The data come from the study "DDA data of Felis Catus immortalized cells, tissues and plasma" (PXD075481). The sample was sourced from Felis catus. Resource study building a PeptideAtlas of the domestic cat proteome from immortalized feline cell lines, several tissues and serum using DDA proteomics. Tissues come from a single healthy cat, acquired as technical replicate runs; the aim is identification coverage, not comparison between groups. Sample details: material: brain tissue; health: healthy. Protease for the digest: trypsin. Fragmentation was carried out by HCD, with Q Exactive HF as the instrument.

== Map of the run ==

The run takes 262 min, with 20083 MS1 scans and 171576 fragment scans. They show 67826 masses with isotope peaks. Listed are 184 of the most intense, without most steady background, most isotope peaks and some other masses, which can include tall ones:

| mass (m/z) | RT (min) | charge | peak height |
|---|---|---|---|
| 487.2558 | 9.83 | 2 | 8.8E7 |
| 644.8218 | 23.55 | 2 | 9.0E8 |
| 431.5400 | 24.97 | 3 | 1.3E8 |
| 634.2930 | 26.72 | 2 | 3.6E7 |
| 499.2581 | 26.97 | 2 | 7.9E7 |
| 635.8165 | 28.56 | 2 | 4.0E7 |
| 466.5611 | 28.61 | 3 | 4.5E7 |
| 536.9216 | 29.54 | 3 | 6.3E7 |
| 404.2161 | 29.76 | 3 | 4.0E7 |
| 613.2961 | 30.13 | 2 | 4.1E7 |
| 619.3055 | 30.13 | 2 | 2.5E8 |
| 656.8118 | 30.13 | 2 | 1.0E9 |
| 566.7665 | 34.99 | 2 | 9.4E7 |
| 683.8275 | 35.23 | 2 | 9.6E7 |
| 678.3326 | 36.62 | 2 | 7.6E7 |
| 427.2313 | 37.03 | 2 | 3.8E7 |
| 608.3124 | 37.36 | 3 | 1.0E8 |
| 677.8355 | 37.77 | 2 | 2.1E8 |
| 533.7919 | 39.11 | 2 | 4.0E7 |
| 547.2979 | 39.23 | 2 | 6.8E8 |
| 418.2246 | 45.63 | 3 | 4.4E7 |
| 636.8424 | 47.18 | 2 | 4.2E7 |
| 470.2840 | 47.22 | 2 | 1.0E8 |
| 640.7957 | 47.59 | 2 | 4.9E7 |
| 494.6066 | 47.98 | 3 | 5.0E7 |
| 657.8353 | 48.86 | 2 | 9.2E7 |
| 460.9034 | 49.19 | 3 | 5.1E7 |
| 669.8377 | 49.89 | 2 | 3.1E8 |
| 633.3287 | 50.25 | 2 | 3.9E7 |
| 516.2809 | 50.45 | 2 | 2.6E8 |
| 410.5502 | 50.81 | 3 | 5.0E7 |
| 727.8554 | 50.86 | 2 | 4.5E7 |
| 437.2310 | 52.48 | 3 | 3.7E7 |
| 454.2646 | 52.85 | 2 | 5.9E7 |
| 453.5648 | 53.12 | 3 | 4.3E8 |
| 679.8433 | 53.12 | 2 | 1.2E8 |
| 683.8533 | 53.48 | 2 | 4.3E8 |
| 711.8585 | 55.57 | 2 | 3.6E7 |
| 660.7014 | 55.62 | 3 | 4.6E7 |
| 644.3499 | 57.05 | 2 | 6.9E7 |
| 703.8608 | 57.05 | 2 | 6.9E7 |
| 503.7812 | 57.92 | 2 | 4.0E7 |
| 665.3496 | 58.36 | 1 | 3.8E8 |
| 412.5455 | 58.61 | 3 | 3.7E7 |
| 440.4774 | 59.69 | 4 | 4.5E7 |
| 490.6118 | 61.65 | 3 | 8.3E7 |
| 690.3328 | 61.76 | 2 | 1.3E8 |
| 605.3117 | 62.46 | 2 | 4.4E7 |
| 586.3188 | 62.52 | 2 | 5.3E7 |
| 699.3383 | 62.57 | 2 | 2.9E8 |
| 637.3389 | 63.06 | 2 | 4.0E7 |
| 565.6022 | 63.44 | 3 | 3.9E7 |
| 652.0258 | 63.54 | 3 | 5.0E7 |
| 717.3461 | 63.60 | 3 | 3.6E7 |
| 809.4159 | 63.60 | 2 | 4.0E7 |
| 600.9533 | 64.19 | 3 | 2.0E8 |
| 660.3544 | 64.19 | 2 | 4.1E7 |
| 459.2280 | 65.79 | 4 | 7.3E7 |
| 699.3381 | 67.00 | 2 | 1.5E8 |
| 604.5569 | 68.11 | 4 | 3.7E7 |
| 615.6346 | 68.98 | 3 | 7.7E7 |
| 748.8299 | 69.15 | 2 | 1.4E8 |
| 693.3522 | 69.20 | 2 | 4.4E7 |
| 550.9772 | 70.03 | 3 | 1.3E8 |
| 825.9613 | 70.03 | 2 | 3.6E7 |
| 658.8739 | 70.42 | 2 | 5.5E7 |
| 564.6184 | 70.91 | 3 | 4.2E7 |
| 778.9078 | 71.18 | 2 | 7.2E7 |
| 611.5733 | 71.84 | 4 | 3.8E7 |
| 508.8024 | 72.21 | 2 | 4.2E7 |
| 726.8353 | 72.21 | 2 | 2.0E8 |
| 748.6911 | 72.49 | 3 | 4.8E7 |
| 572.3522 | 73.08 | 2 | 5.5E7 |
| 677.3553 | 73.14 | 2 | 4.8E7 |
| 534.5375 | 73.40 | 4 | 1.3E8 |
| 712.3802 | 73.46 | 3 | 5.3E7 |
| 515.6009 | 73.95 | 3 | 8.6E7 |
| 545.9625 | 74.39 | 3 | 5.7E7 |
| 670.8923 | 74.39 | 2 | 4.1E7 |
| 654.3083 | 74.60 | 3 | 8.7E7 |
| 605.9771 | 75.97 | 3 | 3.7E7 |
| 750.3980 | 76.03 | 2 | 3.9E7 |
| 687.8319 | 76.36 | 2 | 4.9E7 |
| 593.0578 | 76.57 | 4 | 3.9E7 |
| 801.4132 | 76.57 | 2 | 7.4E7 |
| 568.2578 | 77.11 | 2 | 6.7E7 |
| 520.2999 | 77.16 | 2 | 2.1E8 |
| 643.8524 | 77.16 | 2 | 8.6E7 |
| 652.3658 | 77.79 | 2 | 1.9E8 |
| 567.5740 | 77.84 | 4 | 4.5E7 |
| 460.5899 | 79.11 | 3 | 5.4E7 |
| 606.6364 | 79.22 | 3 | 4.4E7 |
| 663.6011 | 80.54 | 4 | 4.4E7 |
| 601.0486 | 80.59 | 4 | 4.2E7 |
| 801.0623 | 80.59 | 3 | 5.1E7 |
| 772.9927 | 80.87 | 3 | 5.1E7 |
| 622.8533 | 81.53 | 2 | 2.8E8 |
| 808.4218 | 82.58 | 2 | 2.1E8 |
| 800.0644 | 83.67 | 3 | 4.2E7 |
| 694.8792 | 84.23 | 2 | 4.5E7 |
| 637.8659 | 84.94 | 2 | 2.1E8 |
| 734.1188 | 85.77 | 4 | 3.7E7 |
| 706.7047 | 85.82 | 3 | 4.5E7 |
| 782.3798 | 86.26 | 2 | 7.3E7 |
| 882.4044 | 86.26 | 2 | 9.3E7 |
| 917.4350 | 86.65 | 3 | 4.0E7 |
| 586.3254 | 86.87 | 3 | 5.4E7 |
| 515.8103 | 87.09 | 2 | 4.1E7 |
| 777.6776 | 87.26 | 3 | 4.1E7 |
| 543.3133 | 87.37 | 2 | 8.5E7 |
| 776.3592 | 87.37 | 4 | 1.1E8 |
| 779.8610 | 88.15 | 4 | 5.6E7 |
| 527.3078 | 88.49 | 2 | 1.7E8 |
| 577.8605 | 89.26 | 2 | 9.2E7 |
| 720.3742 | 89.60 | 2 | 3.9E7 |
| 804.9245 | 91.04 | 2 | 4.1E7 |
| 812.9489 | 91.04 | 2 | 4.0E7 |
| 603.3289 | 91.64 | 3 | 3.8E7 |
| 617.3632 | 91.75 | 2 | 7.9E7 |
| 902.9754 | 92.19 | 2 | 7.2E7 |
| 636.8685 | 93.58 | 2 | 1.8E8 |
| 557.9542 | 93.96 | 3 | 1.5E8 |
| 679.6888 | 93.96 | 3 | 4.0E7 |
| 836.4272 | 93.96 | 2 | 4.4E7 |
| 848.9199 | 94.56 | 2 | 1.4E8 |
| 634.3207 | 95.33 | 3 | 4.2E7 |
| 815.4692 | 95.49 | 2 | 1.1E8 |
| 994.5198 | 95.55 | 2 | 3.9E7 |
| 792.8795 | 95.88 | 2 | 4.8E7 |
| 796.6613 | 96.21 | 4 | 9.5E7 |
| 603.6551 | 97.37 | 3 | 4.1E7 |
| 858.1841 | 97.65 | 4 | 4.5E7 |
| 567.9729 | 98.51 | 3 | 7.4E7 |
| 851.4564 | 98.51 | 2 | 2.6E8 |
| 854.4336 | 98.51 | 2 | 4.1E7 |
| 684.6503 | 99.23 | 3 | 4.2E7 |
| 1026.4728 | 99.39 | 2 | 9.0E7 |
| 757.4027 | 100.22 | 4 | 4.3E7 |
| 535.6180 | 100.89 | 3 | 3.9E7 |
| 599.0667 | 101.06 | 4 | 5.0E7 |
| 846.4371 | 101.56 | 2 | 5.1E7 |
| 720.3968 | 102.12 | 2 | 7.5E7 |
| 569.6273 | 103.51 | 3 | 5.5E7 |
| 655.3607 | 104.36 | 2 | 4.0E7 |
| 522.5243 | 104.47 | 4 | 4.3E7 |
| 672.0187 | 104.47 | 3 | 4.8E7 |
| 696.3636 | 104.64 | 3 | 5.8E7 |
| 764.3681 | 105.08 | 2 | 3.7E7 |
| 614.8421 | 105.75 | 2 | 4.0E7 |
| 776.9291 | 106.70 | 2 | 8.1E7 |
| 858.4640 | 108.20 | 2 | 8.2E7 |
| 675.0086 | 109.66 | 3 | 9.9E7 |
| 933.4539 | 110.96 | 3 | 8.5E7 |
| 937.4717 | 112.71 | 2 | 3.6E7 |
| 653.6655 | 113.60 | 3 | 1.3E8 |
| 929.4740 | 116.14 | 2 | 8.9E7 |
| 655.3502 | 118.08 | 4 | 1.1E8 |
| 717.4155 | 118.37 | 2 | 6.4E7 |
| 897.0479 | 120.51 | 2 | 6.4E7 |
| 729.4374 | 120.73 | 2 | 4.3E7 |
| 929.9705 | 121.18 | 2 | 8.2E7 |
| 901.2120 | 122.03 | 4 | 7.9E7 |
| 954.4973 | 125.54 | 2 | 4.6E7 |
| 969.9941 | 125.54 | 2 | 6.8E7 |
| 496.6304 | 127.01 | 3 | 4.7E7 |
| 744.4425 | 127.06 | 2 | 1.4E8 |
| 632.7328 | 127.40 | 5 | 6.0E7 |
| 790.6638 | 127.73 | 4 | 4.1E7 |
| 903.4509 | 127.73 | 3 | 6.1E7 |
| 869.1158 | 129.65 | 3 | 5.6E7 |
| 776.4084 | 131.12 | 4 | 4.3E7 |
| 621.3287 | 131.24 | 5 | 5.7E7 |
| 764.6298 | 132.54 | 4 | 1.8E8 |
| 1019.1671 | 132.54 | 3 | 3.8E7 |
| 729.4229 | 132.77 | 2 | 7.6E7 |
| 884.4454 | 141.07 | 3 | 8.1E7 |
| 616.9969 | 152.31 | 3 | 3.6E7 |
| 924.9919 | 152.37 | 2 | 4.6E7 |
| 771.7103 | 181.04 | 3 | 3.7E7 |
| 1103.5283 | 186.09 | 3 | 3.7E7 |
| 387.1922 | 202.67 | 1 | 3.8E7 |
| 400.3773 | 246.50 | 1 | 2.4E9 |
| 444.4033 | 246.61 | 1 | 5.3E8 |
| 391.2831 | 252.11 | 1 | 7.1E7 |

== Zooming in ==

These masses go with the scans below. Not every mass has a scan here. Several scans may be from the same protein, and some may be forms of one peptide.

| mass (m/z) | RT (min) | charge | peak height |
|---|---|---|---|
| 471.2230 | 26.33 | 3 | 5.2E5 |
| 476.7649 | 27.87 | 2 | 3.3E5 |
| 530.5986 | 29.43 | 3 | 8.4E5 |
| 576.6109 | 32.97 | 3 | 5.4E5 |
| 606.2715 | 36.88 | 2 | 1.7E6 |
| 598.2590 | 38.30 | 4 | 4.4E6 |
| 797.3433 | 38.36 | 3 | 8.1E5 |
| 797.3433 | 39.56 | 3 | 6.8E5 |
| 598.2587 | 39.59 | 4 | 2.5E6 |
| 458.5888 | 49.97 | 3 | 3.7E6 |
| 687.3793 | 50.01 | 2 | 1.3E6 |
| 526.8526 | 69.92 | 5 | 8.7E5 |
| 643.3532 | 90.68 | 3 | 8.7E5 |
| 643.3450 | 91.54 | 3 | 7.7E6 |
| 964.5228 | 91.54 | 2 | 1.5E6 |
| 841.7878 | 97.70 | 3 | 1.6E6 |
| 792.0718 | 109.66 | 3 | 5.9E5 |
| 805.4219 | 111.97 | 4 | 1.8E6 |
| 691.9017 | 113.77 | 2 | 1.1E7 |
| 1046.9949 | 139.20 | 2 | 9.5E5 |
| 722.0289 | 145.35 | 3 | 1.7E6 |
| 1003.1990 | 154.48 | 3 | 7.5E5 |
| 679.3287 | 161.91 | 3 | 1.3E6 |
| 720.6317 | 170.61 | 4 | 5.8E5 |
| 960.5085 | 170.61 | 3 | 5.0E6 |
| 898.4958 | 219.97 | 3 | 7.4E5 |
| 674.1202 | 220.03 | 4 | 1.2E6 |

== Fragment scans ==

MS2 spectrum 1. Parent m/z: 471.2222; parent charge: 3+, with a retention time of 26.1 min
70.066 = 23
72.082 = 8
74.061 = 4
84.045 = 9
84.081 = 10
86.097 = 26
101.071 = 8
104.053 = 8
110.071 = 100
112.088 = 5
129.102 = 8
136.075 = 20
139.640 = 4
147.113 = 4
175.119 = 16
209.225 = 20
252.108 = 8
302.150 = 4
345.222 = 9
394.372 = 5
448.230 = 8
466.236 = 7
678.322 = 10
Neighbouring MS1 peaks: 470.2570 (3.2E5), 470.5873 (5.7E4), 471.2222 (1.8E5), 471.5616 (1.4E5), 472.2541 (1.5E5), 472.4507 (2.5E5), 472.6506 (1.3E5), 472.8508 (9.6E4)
Candidate: HNITHMSMDVAR
Conf.: 99%
Source protein: FYVE-type domain-containing protein (WDFY1, A0ABI7ZIZ5)
Explained peaks: 72.082 imm. V, 74.061 imm. T, 86.097 imm. L/I, 104.053 imm. M, 110.071 imm. H, 175.119 y1, 252.108 b2, 302.150 b5^2+, 345.222 y3, 448.230 b4-18, 466.236 b4, 678.322 y6

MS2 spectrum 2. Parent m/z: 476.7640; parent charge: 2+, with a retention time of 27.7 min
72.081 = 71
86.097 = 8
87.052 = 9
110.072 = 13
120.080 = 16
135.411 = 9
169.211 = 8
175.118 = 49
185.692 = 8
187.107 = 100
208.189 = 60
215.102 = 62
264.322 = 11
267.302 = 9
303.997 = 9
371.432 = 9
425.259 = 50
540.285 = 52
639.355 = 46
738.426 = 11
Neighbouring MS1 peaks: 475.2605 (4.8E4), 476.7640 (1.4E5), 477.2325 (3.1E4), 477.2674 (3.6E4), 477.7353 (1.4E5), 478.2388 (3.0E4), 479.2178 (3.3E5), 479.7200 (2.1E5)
Candidate: DVVVDIHR
Conf.: 99%
Source protein: Nuclear migration protein nudC (NUDC, A0ABI8A7A7)
Explained peaks: 72.081 imm. V, 86.097 imm. L/I, 110.072 imm. H, 175.118 y1, 187.107 a2, 215.102 b2, 425.259 y3, 540.285 y4, 639.355 y5, 738.426 y6

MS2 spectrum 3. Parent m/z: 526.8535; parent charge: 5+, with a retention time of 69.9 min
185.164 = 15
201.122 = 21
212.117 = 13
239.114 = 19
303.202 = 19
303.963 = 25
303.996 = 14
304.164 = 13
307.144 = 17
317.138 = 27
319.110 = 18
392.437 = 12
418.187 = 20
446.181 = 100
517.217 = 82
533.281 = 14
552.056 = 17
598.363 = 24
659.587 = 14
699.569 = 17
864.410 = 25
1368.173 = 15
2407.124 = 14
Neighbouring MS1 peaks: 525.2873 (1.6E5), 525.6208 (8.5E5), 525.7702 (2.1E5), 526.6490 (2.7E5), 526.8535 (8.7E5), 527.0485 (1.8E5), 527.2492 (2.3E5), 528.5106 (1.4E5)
Candidate: RC[Carbamidomethyl]EAFGWHTVIVDGHSVEELC[Carbamidomethyl]K as its M+1 isotope
Conf.: 60%
Source protein: Transketolase (TKT, A0ABI7YVR3), if the peptide is right
Explained peaks: 201.122 int(TV), 239.114 int(HT), 307.144 y2, 317.138 b2, 418.187 a3, 446.181 b3, 517.217 b4, 864.410 y7

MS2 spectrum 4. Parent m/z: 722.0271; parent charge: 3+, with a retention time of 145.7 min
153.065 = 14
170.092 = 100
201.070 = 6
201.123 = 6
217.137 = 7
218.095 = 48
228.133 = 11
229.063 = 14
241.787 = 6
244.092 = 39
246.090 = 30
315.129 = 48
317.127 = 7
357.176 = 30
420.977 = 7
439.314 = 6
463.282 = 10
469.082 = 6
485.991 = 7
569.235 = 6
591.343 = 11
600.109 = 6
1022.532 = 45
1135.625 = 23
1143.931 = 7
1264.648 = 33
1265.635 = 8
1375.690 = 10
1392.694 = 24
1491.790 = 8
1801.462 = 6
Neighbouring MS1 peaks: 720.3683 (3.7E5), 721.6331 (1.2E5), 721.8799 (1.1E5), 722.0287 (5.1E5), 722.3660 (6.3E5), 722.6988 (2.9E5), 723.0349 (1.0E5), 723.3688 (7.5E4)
Candidate: NMADQIVQEICSQIQSTKK
Conf.: 99%
Source protein: Transketolase (TKT, A0ABI7YVR3)
Explained peaks: 218.095 a2, 228.133 int(VQ), 229.063 b2-17, 244.092 int(DQ), 246.090 b2, 315.129 int(ADQ), 317.127 b3, 357.176 int(DQI), 463.282 y4, 591.343 y5, 1022.532 y9, 1135.625 y10, 1264.648 y11, 1375.690 y12-17, 1392.694 y12, 1491.790 y13

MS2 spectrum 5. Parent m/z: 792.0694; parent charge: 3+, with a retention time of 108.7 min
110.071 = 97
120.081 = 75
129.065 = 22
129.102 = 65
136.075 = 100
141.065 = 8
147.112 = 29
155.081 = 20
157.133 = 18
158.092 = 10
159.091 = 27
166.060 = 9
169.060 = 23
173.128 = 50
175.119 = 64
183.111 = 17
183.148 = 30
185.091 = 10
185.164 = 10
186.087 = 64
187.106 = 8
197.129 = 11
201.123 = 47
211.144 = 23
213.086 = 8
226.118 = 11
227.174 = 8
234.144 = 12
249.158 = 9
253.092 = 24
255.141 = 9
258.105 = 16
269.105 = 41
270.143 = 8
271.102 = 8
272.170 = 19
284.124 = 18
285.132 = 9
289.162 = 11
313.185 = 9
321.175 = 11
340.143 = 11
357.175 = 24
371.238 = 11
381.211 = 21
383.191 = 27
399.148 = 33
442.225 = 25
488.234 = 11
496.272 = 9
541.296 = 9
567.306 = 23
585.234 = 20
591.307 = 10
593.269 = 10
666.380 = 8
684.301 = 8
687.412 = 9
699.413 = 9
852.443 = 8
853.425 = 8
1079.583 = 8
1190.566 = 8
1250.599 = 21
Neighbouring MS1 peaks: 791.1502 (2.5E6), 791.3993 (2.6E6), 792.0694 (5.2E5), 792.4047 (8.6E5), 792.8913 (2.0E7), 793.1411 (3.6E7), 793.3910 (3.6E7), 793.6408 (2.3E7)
Candidate: AIQEVVADGAGLPGEDWVFVSSK
Conf.: 90%
Source protein: GDP-L-fucose synthase (GFUS, A0ABI7VUK0)
Explained peaks: 120.081 imm. F, 129.102 y1-18, 147.112 y1, 157.133 a2, 159.091 imm. W, 234.144 y2, 313.185 b3, 321.175 y3, 442.225 b4, 541.296 b5, 567.306 y5, 666.380 y6, 1250.599 y11

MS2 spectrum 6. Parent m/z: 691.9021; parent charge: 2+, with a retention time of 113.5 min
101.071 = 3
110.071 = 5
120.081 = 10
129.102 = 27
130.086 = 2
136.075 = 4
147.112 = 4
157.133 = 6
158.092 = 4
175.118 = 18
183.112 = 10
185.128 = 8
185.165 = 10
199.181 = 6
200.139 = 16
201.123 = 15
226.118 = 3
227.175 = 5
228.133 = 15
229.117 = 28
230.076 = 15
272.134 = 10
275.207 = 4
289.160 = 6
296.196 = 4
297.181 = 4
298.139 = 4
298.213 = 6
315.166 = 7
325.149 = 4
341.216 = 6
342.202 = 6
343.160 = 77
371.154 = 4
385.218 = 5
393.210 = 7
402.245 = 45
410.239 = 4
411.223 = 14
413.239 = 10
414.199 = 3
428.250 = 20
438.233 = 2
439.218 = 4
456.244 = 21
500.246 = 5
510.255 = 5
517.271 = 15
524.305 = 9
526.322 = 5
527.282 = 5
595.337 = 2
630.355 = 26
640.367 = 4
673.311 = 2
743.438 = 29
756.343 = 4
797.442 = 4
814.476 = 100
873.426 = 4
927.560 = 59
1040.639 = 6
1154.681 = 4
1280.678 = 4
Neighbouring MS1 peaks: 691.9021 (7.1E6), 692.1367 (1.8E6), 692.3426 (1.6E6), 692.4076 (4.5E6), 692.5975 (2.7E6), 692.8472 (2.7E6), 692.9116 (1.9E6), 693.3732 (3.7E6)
Candidate: LDNLIAILDINR
Conf.: 99%
Source protein: Transketolase (TKT, A0ABI7YVR3)
Explained peaks: 157.133 int(IA-28), 158.092 y1-17, 175.118 y1, 185.128 int(IA), 199.181 int(LI-28), 200.139 int(NL-28), 201.123 a2, 227.175 int(LI), 228.133 int(NL), 229.117 b2, 230.076 int(DN), 272.134 y2-17, 289.160 y2, 298.213 int(LIA), 315.166 a3, 325.149 b3-18, 341.216 int(NLI), 342.202 int(ILD), 343.160 b3, 385.218 y3-17, 402.245 y3, 413.239 int(AILD), 428.250 a4, 438.233 b4-18, 439.218 b4-17, 456.244 b4, 500.246 y4-17, 517.271 y4, 630.355 y5, 640.367 b6, 743.438 y6, 797.442 y7-17, 814.476 y7, 927.560 y8, 1040.639 y9, 1154.681 y10

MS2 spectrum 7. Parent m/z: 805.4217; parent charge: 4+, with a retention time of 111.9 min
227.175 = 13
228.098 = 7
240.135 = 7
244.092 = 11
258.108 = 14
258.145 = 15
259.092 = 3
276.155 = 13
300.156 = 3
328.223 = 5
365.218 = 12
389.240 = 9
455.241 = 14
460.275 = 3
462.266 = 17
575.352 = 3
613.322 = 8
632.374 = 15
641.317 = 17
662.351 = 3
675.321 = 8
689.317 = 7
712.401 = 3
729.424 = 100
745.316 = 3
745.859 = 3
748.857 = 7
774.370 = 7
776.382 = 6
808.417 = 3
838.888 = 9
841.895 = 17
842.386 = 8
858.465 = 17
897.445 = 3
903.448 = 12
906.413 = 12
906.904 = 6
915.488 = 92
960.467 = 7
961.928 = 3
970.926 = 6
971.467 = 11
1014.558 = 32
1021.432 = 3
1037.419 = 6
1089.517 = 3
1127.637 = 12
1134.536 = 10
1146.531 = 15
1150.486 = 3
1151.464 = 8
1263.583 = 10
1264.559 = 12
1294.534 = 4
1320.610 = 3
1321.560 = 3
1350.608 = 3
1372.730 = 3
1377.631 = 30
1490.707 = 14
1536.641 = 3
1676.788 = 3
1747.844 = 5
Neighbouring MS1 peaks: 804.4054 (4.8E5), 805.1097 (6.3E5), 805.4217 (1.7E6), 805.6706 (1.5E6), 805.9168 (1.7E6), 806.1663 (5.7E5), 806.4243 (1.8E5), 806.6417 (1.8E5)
Candidate: ILTVEDHYYEGGIGEAVSSALVGEPGITVSR
Conf.: 90%
Source protein: Transketolase (TKT, A0ABI7YVR3)
Explained peaks: 227.175 b2, 240.135 int(AVS-18), 244.092 int(EGG), 258.108 int(GEA), 258.145 int(AVS), 300.156 int(IGE), 328.223 b3, 365.218 y7^2+, 462.266 y4, 575.352 y5, 632.374 y6, 689.317 b12^2+, 712.401 y7-17, 729.424 y7, 745.859 b13^2+, 774.370 b14^2+, 808.417 b7, 838.888 b15^2+, 858.465 y8, 915.488 y9, 971.467 b8, 1014.558 y10, 1127.637 y11, 1134.536 b9, 1263.583 b10, 1320.610 b11, 1372.730 y14, 1377.631 b12, 1490.707 b13, 1676.788 b15

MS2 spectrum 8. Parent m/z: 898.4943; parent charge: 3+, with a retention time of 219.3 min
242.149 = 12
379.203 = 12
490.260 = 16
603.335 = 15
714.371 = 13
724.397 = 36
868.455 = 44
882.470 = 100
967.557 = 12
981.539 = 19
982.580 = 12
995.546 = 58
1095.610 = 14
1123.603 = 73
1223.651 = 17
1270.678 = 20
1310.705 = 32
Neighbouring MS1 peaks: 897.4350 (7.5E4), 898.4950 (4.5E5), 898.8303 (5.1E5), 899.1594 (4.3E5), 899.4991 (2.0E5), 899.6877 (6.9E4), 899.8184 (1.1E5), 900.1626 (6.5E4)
Candidate: RLPEIDSALQFISEIIHQLTNQK
Conf.: 99%
Source protein: Tripartite motif-containing protein 2 (TRIM2, A0ABI7ZAH0)
Explained peaks: 242.149 int(LQ), 379.203 int(IHQ), 490.260 y4, 603.335 y5, 714.371 y6-17, 724.397 b6, 868.455 y7, 882.470 b8, 967.557 a9, 981.539 y8, 995.546 b9, 1095.610 a10, 1123.603 b10, 1223.651 y10, 1270.678 b11, 1310.705 y11

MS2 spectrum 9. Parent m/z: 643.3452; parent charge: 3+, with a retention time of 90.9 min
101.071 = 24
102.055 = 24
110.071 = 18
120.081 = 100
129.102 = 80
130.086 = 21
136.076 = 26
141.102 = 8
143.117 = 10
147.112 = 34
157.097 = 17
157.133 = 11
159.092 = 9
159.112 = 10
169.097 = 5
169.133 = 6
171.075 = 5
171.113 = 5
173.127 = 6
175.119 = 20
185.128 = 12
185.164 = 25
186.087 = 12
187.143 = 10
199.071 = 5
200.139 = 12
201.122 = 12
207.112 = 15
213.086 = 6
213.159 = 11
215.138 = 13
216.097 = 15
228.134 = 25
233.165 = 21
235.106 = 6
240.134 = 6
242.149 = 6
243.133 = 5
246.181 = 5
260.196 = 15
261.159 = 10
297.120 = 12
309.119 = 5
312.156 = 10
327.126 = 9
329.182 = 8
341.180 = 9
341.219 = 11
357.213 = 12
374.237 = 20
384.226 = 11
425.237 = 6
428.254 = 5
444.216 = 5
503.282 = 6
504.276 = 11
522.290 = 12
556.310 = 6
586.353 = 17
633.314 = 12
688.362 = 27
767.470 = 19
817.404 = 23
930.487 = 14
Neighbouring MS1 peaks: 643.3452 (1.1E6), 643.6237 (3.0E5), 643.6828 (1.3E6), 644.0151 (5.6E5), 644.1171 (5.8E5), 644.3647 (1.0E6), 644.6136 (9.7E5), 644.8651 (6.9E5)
Candidate: VLQSQLDTLLEGQENIK
Conf.: 99%
Source protein: Tripartite motif-containing protein 2 (TRIM2, A0ABI7ZAH0)
Explained peaks: 101.071 imm. Q, 102.055 imm. E, 129.102 y1-18, 130.086 y1-17, 147.112 y1, 185.164 a2, 213.159 b2, 260.196 y2, 329.182 int(LQS), 341.219 b3, 357.213 y3-17, 374.237 y3, 428.254 b4, 503.282 y4, 522.290 y9^2+, 556.310 b5, 688.362 y6, 817.404 y7, 930.487 y8

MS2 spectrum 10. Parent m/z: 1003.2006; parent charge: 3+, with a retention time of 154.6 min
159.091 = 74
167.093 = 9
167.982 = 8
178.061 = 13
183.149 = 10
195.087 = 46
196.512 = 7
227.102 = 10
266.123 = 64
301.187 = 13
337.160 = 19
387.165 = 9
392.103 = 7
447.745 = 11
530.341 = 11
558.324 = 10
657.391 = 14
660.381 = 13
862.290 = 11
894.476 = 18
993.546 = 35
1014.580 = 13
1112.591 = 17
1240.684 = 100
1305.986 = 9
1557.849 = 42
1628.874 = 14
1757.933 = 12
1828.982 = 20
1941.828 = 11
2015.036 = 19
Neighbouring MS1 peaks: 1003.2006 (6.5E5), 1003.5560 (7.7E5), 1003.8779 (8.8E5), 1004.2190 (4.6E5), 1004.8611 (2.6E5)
Candidate: GHAAPILYAVWAEAGFLPEEELLNLRK
Conf.: 99%
Source protein: Transketolase (TKT, A0ABI7YVR3)
Explained peaks: 159.091 imm. W, 167.093 a2, 195.087 b2, 227.102 int(PE), 266.123 b3, 337.160 b4, 387.165 int(WAE), 447.745 b9^2+, 530.341 y4, 558.324 int(PILYA), 657.391 int(PILYAV), 660.381 b7, 894.476 b9, 993.546 b10, 1014.580 y8, 1240.684 y10, 1557.849 y13, 1628.874 y14, 1757.933 y15, 1828.982 y16, 2015.036 y17

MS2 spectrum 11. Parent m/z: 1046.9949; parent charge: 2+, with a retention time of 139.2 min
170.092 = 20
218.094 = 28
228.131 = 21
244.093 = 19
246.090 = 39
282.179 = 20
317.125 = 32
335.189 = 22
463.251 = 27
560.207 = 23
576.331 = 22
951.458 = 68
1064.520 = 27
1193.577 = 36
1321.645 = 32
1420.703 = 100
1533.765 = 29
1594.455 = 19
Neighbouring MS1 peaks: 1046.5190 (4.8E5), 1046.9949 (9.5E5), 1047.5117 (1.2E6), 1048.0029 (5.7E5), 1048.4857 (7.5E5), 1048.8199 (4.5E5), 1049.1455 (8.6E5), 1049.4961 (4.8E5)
Relative to scan 4, the neutral mass is about 71.08 Da lighter. Shared peaks include that scan's b2 and b3. Moved by the same mass: scan 4's y9 to 951.458 (y8 here), y10 to 1064.520 (y9 here), y11 to 1193.577 (y10 here), y13 to 1420.703 (y12 here).
Candidate: NMADQIVQEIC[Carbamidomethyl]SQIQSTK
Conf.: 99%
Source protein: Transketolase (TKT, A0ABI7YVR3)
Explained peaks: 218.094 a2, 228.131 int(VQ), 244.093 int(DQ), 246.090 b2, 317.125 b3, 335.189 y3, 463.251 y4, 560.207 b5, 576.331 y5, 951.458 y8, 1064.520 y9, 1193.577 y10, 1321.645 y11, 1420.703 y12, 1533.765 y13

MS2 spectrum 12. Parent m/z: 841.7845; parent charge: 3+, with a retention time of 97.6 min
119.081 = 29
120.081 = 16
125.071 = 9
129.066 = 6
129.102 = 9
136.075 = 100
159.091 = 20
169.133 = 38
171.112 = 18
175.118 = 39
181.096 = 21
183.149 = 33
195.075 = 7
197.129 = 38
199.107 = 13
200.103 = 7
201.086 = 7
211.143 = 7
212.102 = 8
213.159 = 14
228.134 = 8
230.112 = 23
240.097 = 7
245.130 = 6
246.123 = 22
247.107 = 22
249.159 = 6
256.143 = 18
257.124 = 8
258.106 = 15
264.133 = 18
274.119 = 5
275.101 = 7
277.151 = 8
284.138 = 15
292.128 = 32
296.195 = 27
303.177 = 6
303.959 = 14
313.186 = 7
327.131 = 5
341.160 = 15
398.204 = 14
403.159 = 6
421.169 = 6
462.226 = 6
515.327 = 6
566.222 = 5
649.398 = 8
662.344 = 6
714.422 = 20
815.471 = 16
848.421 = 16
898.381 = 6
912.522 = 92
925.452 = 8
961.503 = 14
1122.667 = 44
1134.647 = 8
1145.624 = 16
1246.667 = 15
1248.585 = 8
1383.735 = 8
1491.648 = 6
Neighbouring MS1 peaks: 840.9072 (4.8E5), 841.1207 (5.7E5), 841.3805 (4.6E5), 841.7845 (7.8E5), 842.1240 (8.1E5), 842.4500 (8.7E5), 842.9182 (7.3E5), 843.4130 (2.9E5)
Candidate: TQPVVLGTASADHTALLWSIETGR
Conf.: 90%
Source protein: WD repeat-containing protein 37 (WDR37, A0ABI7YP06)
Explained peaks: 159.091 imm. W, 175.118 y1, 212.102 b2-18, 230.112 b2, 462.226 y4, 662.344 y6, 848.421 y7, 961.503 y8, 1145.624 y10, 1246.667 y11, 1383.735 y12

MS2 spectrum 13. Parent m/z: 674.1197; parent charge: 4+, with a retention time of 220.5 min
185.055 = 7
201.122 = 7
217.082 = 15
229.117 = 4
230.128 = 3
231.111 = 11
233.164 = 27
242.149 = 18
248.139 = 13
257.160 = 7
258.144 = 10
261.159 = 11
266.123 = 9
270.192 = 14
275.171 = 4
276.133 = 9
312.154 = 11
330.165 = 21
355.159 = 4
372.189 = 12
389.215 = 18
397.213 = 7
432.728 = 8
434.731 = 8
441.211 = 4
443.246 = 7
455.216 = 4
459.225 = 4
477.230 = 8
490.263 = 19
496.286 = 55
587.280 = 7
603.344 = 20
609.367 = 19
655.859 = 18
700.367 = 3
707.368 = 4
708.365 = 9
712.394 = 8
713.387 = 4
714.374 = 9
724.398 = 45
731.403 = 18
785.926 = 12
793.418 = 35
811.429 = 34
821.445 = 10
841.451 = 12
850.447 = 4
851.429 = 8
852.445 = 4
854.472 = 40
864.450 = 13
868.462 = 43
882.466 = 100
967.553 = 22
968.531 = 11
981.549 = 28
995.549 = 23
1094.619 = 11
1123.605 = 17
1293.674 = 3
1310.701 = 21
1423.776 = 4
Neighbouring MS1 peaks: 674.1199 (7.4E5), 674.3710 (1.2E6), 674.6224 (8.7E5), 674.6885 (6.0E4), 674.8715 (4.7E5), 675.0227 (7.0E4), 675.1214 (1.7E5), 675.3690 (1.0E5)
The same neutral mass as scan 8, at another charge. The peaks in common include that scan's b8, b9, b10, y4, y5, y7, y8 and y11.
Candidate: RLPEIDSALQFISEIIHQLTNQK
Conf.: 99%
Source protein: Tripartite motif-containing protein 2 (TRIM2, A0ABI7ZAH0)
Explained peaks: 201.122 int(IS), 217.082 int(SE), 229.117 int(ID), 233.164 int(FI-28), 242.149 int(LQ), 248.139 int(QF-28), 257.160 y2-18, 258.144 y2-17, 261.159 int(FI), 266.123 int(HQ), 270.192 b2, 275.171 y2, 276.133 int(QF), 312.154 int(ISE-18), 330.165 int(ISE), 372.189 y3-17, 389.215 y3, 397.213 b7-18^2+, 432.728 b8-18^2+, 434.731 y7^2+, 443.246 int(ISEI), 455.216 int(PEID), 477.230 int(FISE), 490.263 y4, 496.286 b4, 603.344 y5, 609.367 b5, 655.859 y11^2+, 707.368 b6-17, 712.394 y12^2+, 713.387 y6-18, 714.374 y6-17, 724.398 b6, 731.403 y6, 785.926 y13^2+, 793.418 b7-18, 811.429 b7, 841.451 y14-17^2+, 850.447 y7-18, 851.429 y7-17, 854.472 a8, 864.450 b8-18, 868.462 y7, 882.466 b8, 967.553 a9, 981.549 y8, 995.549 b9, 1094.619 y9, 1123.605 b10, 1293.674 y11-17, 1310.701 y11, 1423.776 y12

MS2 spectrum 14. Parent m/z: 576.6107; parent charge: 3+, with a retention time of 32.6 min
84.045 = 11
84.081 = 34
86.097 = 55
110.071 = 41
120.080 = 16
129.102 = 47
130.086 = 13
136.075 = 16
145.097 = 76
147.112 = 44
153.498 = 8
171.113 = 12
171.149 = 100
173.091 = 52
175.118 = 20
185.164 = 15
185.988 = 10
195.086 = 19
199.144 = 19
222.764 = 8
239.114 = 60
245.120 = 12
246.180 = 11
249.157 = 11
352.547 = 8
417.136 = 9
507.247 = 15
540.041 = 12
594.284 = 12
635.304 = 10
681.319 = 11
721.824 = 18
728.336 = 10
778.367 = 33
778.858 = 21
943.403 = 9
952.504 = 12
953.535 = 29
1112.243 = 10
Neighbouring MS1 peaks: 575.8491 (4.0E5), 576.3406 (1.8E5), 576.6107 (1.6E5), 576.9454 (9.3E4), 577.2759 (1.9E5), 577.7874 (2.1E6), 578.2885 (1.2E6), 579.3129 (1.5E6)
Candidate: TALVERDDFSSGTSSR
Conf.: 90%
Source protein: Glycerol-3-phosphate dehydrogenase, mitochondrial (GPD2, A0ABI7ZWU8)
Explained peaks: 84.045 imm. E-18, 86.097 imm. L/I, 120.080 imm. F, 145.097 a2, 173.091 b2, 175.118 y1, 245.120 y2-17, 507.247 y5, 594.284 y6, 681.319 y7, 721.824 y13^2+, 778.367 y14^2+, 943.403 y9

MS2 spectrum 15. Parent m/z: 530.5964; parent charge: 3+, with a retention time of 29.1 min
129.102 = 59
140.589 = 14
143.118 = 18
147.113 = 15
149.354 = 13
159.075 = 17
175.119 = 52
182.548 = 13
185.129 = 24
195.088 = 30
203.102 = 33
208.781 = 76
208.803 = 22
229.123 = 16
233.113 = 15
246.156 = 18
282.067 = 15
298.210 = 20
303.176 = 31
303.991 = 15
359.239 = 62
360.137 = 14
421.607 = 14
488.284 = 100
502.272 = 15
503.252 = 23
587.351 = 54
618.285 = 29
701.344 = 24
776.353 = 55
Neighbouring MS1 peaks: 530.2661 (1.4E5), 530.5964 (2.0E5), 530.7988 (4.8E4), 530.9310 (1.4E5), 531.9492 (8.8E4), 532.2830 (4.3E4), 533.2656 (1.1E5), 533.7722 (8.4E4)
Candidate: KADGSELISADAEQR
Conf.: 90%
Source protein: Peroxisomal biogenesis factor 5 like (PEX5L, A0ABI7YIV9)
Explained peaks: 175.119 y1, 303.176 y2, 503.252 y4, 618.285 y5, 701.344 b7, 776.353 y7

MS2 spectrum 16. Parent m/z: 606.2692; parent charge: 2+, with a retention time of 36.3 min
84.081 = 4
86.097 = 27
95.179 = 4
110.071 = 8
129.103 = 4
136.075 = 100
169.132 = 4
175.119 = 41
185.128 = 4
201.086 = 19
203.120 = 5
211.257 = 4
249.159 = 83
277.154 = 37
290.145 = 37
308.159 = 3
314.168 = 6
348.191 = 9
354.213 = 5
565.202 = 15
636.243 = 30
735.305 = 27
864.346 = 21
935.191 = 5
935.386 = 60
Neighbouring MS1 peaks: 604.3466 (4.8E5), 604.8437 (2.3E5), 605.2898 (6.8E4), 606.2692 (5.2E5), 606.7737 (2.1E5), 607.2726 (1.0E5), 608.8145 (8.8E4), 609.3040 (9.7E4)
Candidate: YLAEVACGDDR
Conf.: 99%
Source protein: 14-3-3 protein theta (YWHAB, A0ABI7VTP6)
Explained peaks: 86.097 imm. L/I, 136.075 imm. Y, 175.119 y1, 185.128 int(LA), 201.086 int(AE), 249.159 a2, 277.154 b2, 290.145 y2, 314.168 int(LAE), 348.191 b3, 565.202 y5, 636.243 y6, 735.305 y7, 864.346 y8, 935.386 y9

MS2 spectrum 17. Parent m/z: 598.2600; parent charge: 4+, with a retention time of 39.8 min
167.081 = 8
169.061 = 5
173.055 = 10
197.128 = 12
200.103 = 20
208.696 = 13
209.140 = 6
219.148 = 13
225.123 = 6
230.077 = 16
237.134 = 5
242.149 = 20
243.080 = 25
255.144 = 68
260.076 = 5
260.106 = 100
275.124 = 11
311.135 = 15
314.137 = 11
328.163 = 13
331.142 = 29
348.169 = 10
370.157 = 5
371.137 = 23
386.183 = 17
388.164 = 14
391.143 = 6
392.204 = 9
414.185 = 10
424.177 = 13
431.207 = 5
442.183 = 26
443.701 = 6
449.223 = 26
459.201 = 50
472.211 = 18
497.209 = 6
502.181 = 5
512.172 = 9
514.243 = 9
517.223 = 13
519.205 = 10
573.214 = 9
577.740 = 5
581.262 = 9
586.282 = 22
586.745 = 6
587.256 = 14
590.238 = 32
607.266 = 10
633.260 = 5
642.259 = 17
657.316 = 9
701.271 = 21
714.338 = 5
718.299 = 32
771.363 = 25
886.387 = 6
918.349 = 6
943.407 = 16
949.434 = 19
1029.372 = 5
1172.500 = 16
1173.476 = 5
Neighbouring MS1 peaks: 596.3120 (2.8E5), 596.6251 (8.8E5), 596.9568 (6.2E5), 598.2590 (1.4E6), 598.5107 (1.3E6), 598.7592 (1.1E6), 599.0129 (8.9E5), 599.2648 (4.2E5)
Candidate: MQAQMQMQLQGGDGDGGAHGHHV
Conf.: 99%
Source protein: Septin (SEPTIN2, A0ABI7XG04)
Explained peaks: 173.055 int(GD), 200.103 int(QA), 230.077 int(GGD), 237.134 y2-18, 242.149 int(QL), 243.080 b2-17, 255.144 y2, 260.106 b2, 275.124 int(HH), 328.163 int(QAQ), 331.142 b3, 386.183 y8^2+, 388.164 int(QMQ), 391.143 int(MQM), 392.204 y3, 431.207 a4, 442.183 b4-17, 443.701 y9^2+, 449.223 y4, 459.201 b4, 472.211 y10^2+, 519.205 int(QMQM), 573.214 b5-17, 577.740 y13-18^2+, 586.282 y5, 586.745 y13^2+, 590.238 b5, 642.259 y14-17^2+, 657.316 y6, 701.271 b6-17, 714.338 y7, 718.299 b6, 771.363 y8, 886.387 y9, 943.407 y10, 1172.500 y13

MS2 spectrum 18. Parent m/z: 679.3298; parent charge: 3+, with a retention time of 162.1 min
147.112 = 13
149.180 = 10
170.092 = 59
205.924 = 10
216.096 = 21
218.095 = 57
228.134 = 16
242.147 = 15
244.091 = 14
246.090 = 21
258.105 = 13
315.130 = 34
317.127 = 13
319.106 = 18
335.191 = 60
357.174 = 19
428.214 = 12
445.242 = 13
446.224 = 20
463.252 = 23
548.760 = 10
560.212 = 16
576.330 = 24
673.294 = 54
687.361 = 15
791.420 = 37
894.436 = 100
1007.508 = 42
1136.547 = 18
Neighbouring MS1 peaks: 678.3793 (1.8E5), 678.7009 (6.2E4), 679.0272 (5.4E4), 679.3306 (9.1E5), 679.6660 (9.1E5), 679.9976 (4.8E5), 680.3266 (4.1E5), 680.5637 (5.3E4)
Relative to scan 11, the neutral mass is about 57.01 Da lighter. Recurring here: scan 11's b2, b3, b5, y3, y4 and y5. Moved by the same mass: that scan's y8 to 894.436, y9 to 1007.508, y10 to 1136.547.
Candidate: NMADQIVQEICSQIQSTK
Conf.: 99%
Source protein: Transketolase (TKT, A0ABI7YVR3)
Explained peaks: 147.112 y1, 216.096 int(SQ), 218.095 a2, 228.134 int(VQ), 242.147 int(QI), 244.091 int(DQ), 246.090 b2, 258.105 int(QE), 315.130 int(ADQ), 317.127 b3, 319.106 int(CSQ), 335.191 y3, 357.174 int(DQI), 428.214 int(ADQI), 445.242 y4-18, 446.224 y4-17, 463.252 y4, 560.212 b5, 576.330 y5, 673.294 b6, 687.361 y6-17, 791.420 y7, 894.436 y8, 1007.508 y9, 1136.547 y10

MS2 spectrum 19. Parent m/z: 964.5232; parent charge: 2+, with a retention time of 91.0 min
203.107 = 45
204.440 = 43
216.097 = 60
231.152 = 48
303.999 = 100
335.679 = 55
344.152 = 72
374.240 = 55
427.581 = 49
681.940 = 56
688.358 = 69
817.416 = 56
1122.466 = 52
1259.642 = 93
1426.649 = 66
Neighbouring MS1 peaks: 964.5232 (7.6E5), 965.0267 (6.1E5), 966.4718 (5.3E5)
The same neutral mass as scan 9, at another charge and at about the same time. Recurring here: scan 9's y3, y6 and y7.
Candidate: VLQSQLDTLLEGQENIK
Conf.: 90%
Source protein: Tripartite motif-containing protein 2 (TRIM2, A0ABI7ZAH0)
Explained peaks: 374.240 y3, 688.358 y6, 817.416 y7, 1259.642 y11

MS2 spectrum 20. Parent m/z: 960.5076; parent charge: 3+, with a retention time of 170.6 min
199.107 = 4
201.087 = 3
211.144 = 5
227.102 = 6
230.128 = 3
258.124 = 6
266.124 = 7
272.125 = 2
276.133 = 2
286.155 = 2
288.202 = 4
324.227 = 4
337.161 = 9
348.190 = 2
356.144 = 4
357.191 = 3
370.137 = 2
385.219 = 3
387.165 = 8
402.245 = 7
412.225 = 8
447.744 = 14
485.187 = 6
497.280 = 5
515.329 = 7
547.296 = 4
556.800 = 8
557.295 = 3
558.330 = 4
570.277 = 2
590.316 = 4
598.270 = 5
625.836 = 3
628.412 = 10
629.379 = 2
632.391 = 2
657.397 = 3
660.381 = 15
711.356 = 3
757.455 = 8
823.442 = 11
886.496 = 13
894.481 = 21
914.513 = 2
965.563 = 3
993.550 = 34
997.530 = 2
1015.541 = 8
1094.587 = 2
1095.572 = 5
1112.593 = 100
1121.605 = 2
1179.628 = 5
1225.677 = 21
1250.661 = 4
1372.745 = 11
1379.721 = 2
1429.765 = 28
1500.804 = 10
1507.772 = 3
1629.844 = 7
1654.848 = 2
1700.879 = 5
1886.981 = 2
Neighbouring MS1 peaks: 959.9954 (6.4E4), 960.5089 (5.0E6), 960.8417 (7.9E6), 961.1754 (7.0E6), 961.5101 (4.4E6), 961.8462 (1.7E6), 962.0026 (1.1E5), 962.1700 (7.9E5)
Compared with scan 10, this peptide measures about 128.08 Da lighter. Shared peaks include scan 10's b3, b4, b7, b9, b9^2+ and b10. Shifted by that mass: that scan's y8 to 886.496 (y7 here), y10 to 1112.593 (y9 here), y13 to 1429.765 (y12 here), y14 to 1500.804 (y13 here), y15 to 1629.844 (y14 here).
Candidate: GHAAPILYAVWAEAGFLPEEELLNLR
Conf.: 99%
Source protein: Transketolase (TKT, A0ABI7YVR3)
Explained peaks: 199.107 int(PE-28), 201.087 int(AE), 211.144 int(PI), 227.102 int(PE), 230.128 int(WA-28), 258.124 int(WA), 266.124 b3, 272.125 int(AEA), 276.133 int(AGF), 286.155 int(VW), 288.202 y2, 324.227 int(PIL), 337.161 b4, 348.190 int(LYA), 356.144 int(PEE), 357.191 int(AVW), 385.219 y3-17, 387.165 int(WAE), 402.245 y3, 412.225 b8^2+, 447.744 b9^2+, 485.187 int(PEEE), 497.280 b10^2+, 515.329 y4, 547.296 b6, 556.800 y9^2+, 558.330 int(PILYA), 590.316 b11^2+, 598.270 int(PEEEL), 625.836 b12^2+, 628.412 y5, 632.391 a7, 657.397 int(PILYAV), 660.381 b7, 711.356 int(PEEELL), 757.455 y6, 823.442 b8, 886.496 y7, 894.481 b9, 993.550 b10, 1015.541 y8, 1094.587 y9-18, 1095.572 y9-17, 1112.593 y9, 1179.628 b11, 1225.677 y10, 1250.661 b12, 1372.745 y11, 1429.765 y12, 1500.804 y13, 1507.772 b15, 1629.844 y14, 1654.848 b16, 1700.879 y15

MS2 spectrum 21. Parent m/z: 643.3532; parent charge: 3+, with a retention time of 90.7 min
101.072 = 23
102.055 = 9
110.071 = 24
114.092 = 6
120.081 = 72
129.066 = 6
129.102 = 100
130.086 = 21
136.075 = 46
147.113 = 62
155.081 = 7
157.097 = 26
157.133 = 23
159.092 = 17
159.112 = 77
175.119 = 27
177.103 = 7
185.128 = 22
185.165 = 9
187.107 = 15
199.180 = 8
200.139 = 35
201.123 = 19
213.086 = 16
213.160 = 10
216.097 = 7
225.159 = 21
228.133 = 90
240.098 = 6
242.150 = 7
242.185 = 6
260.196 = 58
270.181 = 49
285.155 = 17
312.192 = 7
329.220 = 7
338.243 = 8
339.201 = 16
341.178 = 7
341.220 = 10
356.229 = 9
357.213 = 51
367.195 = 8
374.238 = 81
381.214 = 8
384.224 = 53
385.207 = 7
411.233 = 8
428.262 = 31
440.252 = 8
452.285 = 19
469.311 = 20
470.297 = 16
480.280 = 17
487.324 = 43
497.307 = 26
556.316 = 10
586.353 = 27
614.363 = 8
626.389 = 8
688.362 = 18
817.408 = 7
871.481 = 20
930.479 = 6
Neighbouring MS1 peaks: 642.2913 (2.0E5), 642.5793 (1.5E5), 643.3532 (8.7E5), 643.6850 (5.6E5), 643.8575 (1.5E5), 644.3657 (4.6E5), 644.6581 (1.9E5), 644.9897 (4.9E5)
The same neutral mass as scan 19, in a different charge state and at about the same time. Recurring here: scan 19's y3, y6 and y7.
Candidate: VLQSQLDTLLEGQENIK
Conf.: 99%
Source protein: Tripartite motif-containing protein 2 (TRIM2, A0ABI7ZAH0)
Explained peaks: 101.072 imm. Q, 102.055 imm. E, 129.102 y1-18, 130.086 y1-17, 147.113 y1, 185.165 a2, 213.160 b2, 242.185 y2-18, 260.196 y2, 341.220 b3, 356.229 y3-18, 357.213 y3-17, 374.238 y3, 556.316 b5, 688.362 y6, 817.408 y7, 930.479 y8

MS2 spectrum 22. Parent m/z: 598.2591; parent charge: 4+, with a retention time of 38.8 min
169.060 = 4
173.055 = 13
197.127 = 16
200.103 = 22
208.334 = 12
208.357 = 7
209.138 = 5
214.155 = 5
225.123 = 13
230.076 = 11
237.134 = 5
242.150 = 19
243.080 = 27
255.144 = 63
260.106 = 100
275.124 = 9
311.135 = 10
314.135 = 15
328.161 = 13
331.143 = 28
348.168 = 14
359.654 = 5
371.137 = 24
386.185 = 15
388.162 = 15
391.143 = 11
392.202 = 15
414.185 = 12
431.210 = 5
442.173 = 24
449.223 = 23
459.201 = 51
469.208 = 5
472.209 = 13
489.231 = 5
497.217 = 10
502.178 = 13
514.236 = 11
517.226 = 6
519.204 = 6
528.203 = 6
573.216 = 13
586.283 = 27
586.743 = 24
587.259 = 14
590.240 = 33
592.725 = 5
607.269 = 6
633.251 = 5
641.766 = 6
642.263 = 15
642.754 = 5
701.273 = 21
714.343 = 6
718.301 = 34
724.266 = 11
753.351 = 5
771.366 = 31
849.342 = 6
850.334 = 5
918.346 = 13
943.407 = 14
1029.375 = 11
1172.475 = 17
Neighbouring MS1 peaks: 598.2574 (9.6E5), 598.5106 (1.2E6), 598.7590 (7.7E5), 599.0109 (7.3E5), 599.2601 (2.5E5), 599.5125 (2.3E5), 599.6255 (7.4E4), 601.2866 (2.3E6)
The same precursor as scan 17. Recurring here: that scan's y5, y7, y8, y8^2+, y10, y10^2+, y13 and y13^2+.
Candidate: MQAQMQMQLQGGDGDGGAHGHHV
Conf.: 99%
Source protein: Septin (SEPTIN2, A0ABI7XG04)
Explained peaks: 173.055 int(GD), 200.103 int(QA), 214.155 int(QL-28), 230.076 int(GGD), 237.134 y2-18, 242.150 int(QL), 243.080 b2-17, 255.144 y2, 260.106 b2, 275.124 int(HH), 328.161 int(QAQ), 331.143 b3, 386.185 y8^2+, 388.162 int(QMQ), 391.143 int(MQM), 392.202 y3, 442.173 b4-17, 449.223 y4, 459.201 b4, 472.209 y10^2+, 519.204 int(QMQM), 573.216 b5-17, 586.283 y5, 586.743 y13^2+, 590.240 b5, 641.766 y14-18^2+, 642.263 y14-17^2+, 701.273 b6-17, 714.343 y7, 718.301 b6, 771.366 y8, 849.342 b7, 943.407 y10, 1172.475 y13

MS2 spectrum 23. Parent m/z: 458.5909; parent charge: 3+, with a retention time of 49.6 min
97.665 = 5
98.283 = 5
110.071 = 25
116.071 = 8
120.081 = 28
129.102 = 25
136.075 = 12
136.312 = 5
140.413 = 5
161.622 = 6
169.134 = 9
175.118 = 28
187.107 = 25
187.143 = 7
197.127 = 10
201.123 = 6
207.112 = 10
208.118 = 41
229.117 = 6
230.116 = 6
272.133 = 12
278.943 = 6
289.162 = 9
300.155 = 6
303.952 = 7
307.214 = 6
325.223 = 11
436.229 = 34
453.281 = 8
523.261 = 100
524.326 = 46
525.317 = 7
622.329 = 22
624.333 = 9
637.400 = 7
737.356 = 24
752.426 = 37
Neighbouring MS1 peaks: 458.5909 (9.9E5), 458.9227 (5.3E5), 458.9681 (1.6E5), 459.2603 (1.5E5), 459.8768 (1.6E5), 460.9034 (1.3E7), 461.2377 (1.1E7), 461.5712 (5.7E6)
Candidate: KPVAGALDVSFNR
Conf.: 99%
Source protein: COP9 signalosome complex subunit 8 (A0ABI7WWX5)
Explained peaks: 120.081 imm. F, 169.134 int(PV-28), 175.118 y1, 187.107 int(VS), 197.127 int(PV), 201.123 int(LD-28), 229.117 int(LD), 272.133 y2-17, 289.162 y2, 300.155 int(ALD), 307.214 b3-18, 325.223 b3, 436.229 y3, 453.281 b5, 523.261 y4, 524.326 b6, 622.329 y5, 637.400 b7, 737.356 y6, 752.426 b8

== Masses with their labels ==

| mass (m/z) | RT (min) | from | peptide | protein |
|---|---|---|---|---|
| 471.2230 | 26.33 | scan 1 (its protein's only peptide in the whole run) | HNITHMSMDVAR | WDFY1 (rests on one peptide) |
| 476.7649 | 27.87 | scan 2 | DVVVDIHR | NUDC |
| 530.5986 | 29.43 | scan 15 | KADGSELISADAEQR | PEX5L |
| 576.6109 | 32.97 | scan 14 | TALVERDDFSSGTSSR | GPD2 |
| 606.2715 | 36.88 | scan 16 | YLAEVACGDDR | YWHAB |
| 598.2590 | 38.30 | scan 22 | MQAQMQMQLQGGDGDGGAHGHHV | SEPTIN2 |
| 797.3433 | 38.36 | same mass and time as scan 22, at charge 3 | MQAQMQMQLQGGDGDGGAHGHHV | SEPTIN2 |
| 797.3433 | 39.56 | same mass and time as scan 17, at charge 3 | MQAQMQMQLQGGDGDGGAHGHHV | SEPTIN2 |
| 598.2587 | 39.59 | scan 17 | MQAQMQMQLQGGDGDGGAHGHHV | SEPTIN2 |
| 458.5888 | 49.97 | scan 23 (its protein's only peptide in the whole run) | KPVAGALDVSFNR | COP9 signalosome complex subunit 8 (A0ABI7WWX5) (rests on one peptide) |
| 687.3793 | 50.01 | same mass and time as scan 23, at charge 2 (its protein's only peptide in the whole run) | KPVAGALDVSFNR | COP9 signalosome complex subunit 8 (A0ABI7WWX5) (rests on one peptide) |
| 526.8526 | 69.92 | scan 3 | RC[Carbamidomethyl]EAFGWHTVIVDGHSVEELC[Carbamidomethyl]K as its M+1 isotope (uncertain) | TKT, if the peptide is right |
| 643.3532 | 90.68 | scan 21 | VLQSQLDTLLEGQENIK | TRIM2 |
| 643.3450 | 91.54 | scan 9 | VLQSQLDTLLEGQENIK | TRIM2 |
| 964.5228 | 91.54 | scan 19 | VLQSQLDTLLEGQENIK | TRIM2 |
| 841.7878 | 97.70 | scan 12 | TQPVVLGTASADHTALLWSIETGR | WDR37 |
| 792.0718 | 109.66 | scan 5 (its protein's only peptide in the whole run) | AIQEVVADGAGLPGEDWVFVSSK | GFUS (rests on one peptide) |
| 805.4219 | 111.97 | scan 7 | ILTVEDHYYEGGIGEAVSSALVGEPGITVSR | TKT |
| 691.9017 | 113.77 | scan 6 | LDNLIAILDINR | TKT |
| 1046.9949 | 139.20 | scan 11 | NMADQIVQEIC[Carbamidomethyl]SQIQSTK | TKT |
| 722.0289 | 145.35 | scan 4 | NMADQIVQEICSQIQSTKK | TKT |
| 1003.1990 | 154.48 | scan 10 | GHAAPILYAVWAEAGFLPEEELLNLRK | TKT |
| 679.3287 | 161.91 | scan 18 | NMADQIVQEICSQIQSTK | TKT |
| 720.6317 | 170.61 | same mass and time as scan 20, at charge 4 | GHAAPILYAVWAEAGFLPEEELLNLR | TKT |
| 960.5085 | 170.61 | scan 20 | GHAAPILYAVWAEAGFLPEEELLNLR | TKT |
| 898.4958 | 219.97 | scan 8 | RLPEIDSALQFISEIIHQLTNQK | TRIM2 |
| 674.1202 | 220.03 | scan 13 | RLPEIDSALQFISEIIHQLTNQK | TRIM2 |

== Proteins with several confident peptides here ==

- Scans 4, 6, 7, 10, 11, 18 and 20: 6 peptides of Transketolase (TKT, A0ABI7YVR3). These scans cover residues 76-102, 238-249, 328-346 and 619-649 of its 686 residues. Scan 3 may belong here too.
- Scans 8, 9, 13, 19 and 21: 2 peptides of Tripartite motif-containing protein 2 (TRIM2, A0ABI7ZAH0). These scans cover residues 175-197 and 236-252 of its 902 residues.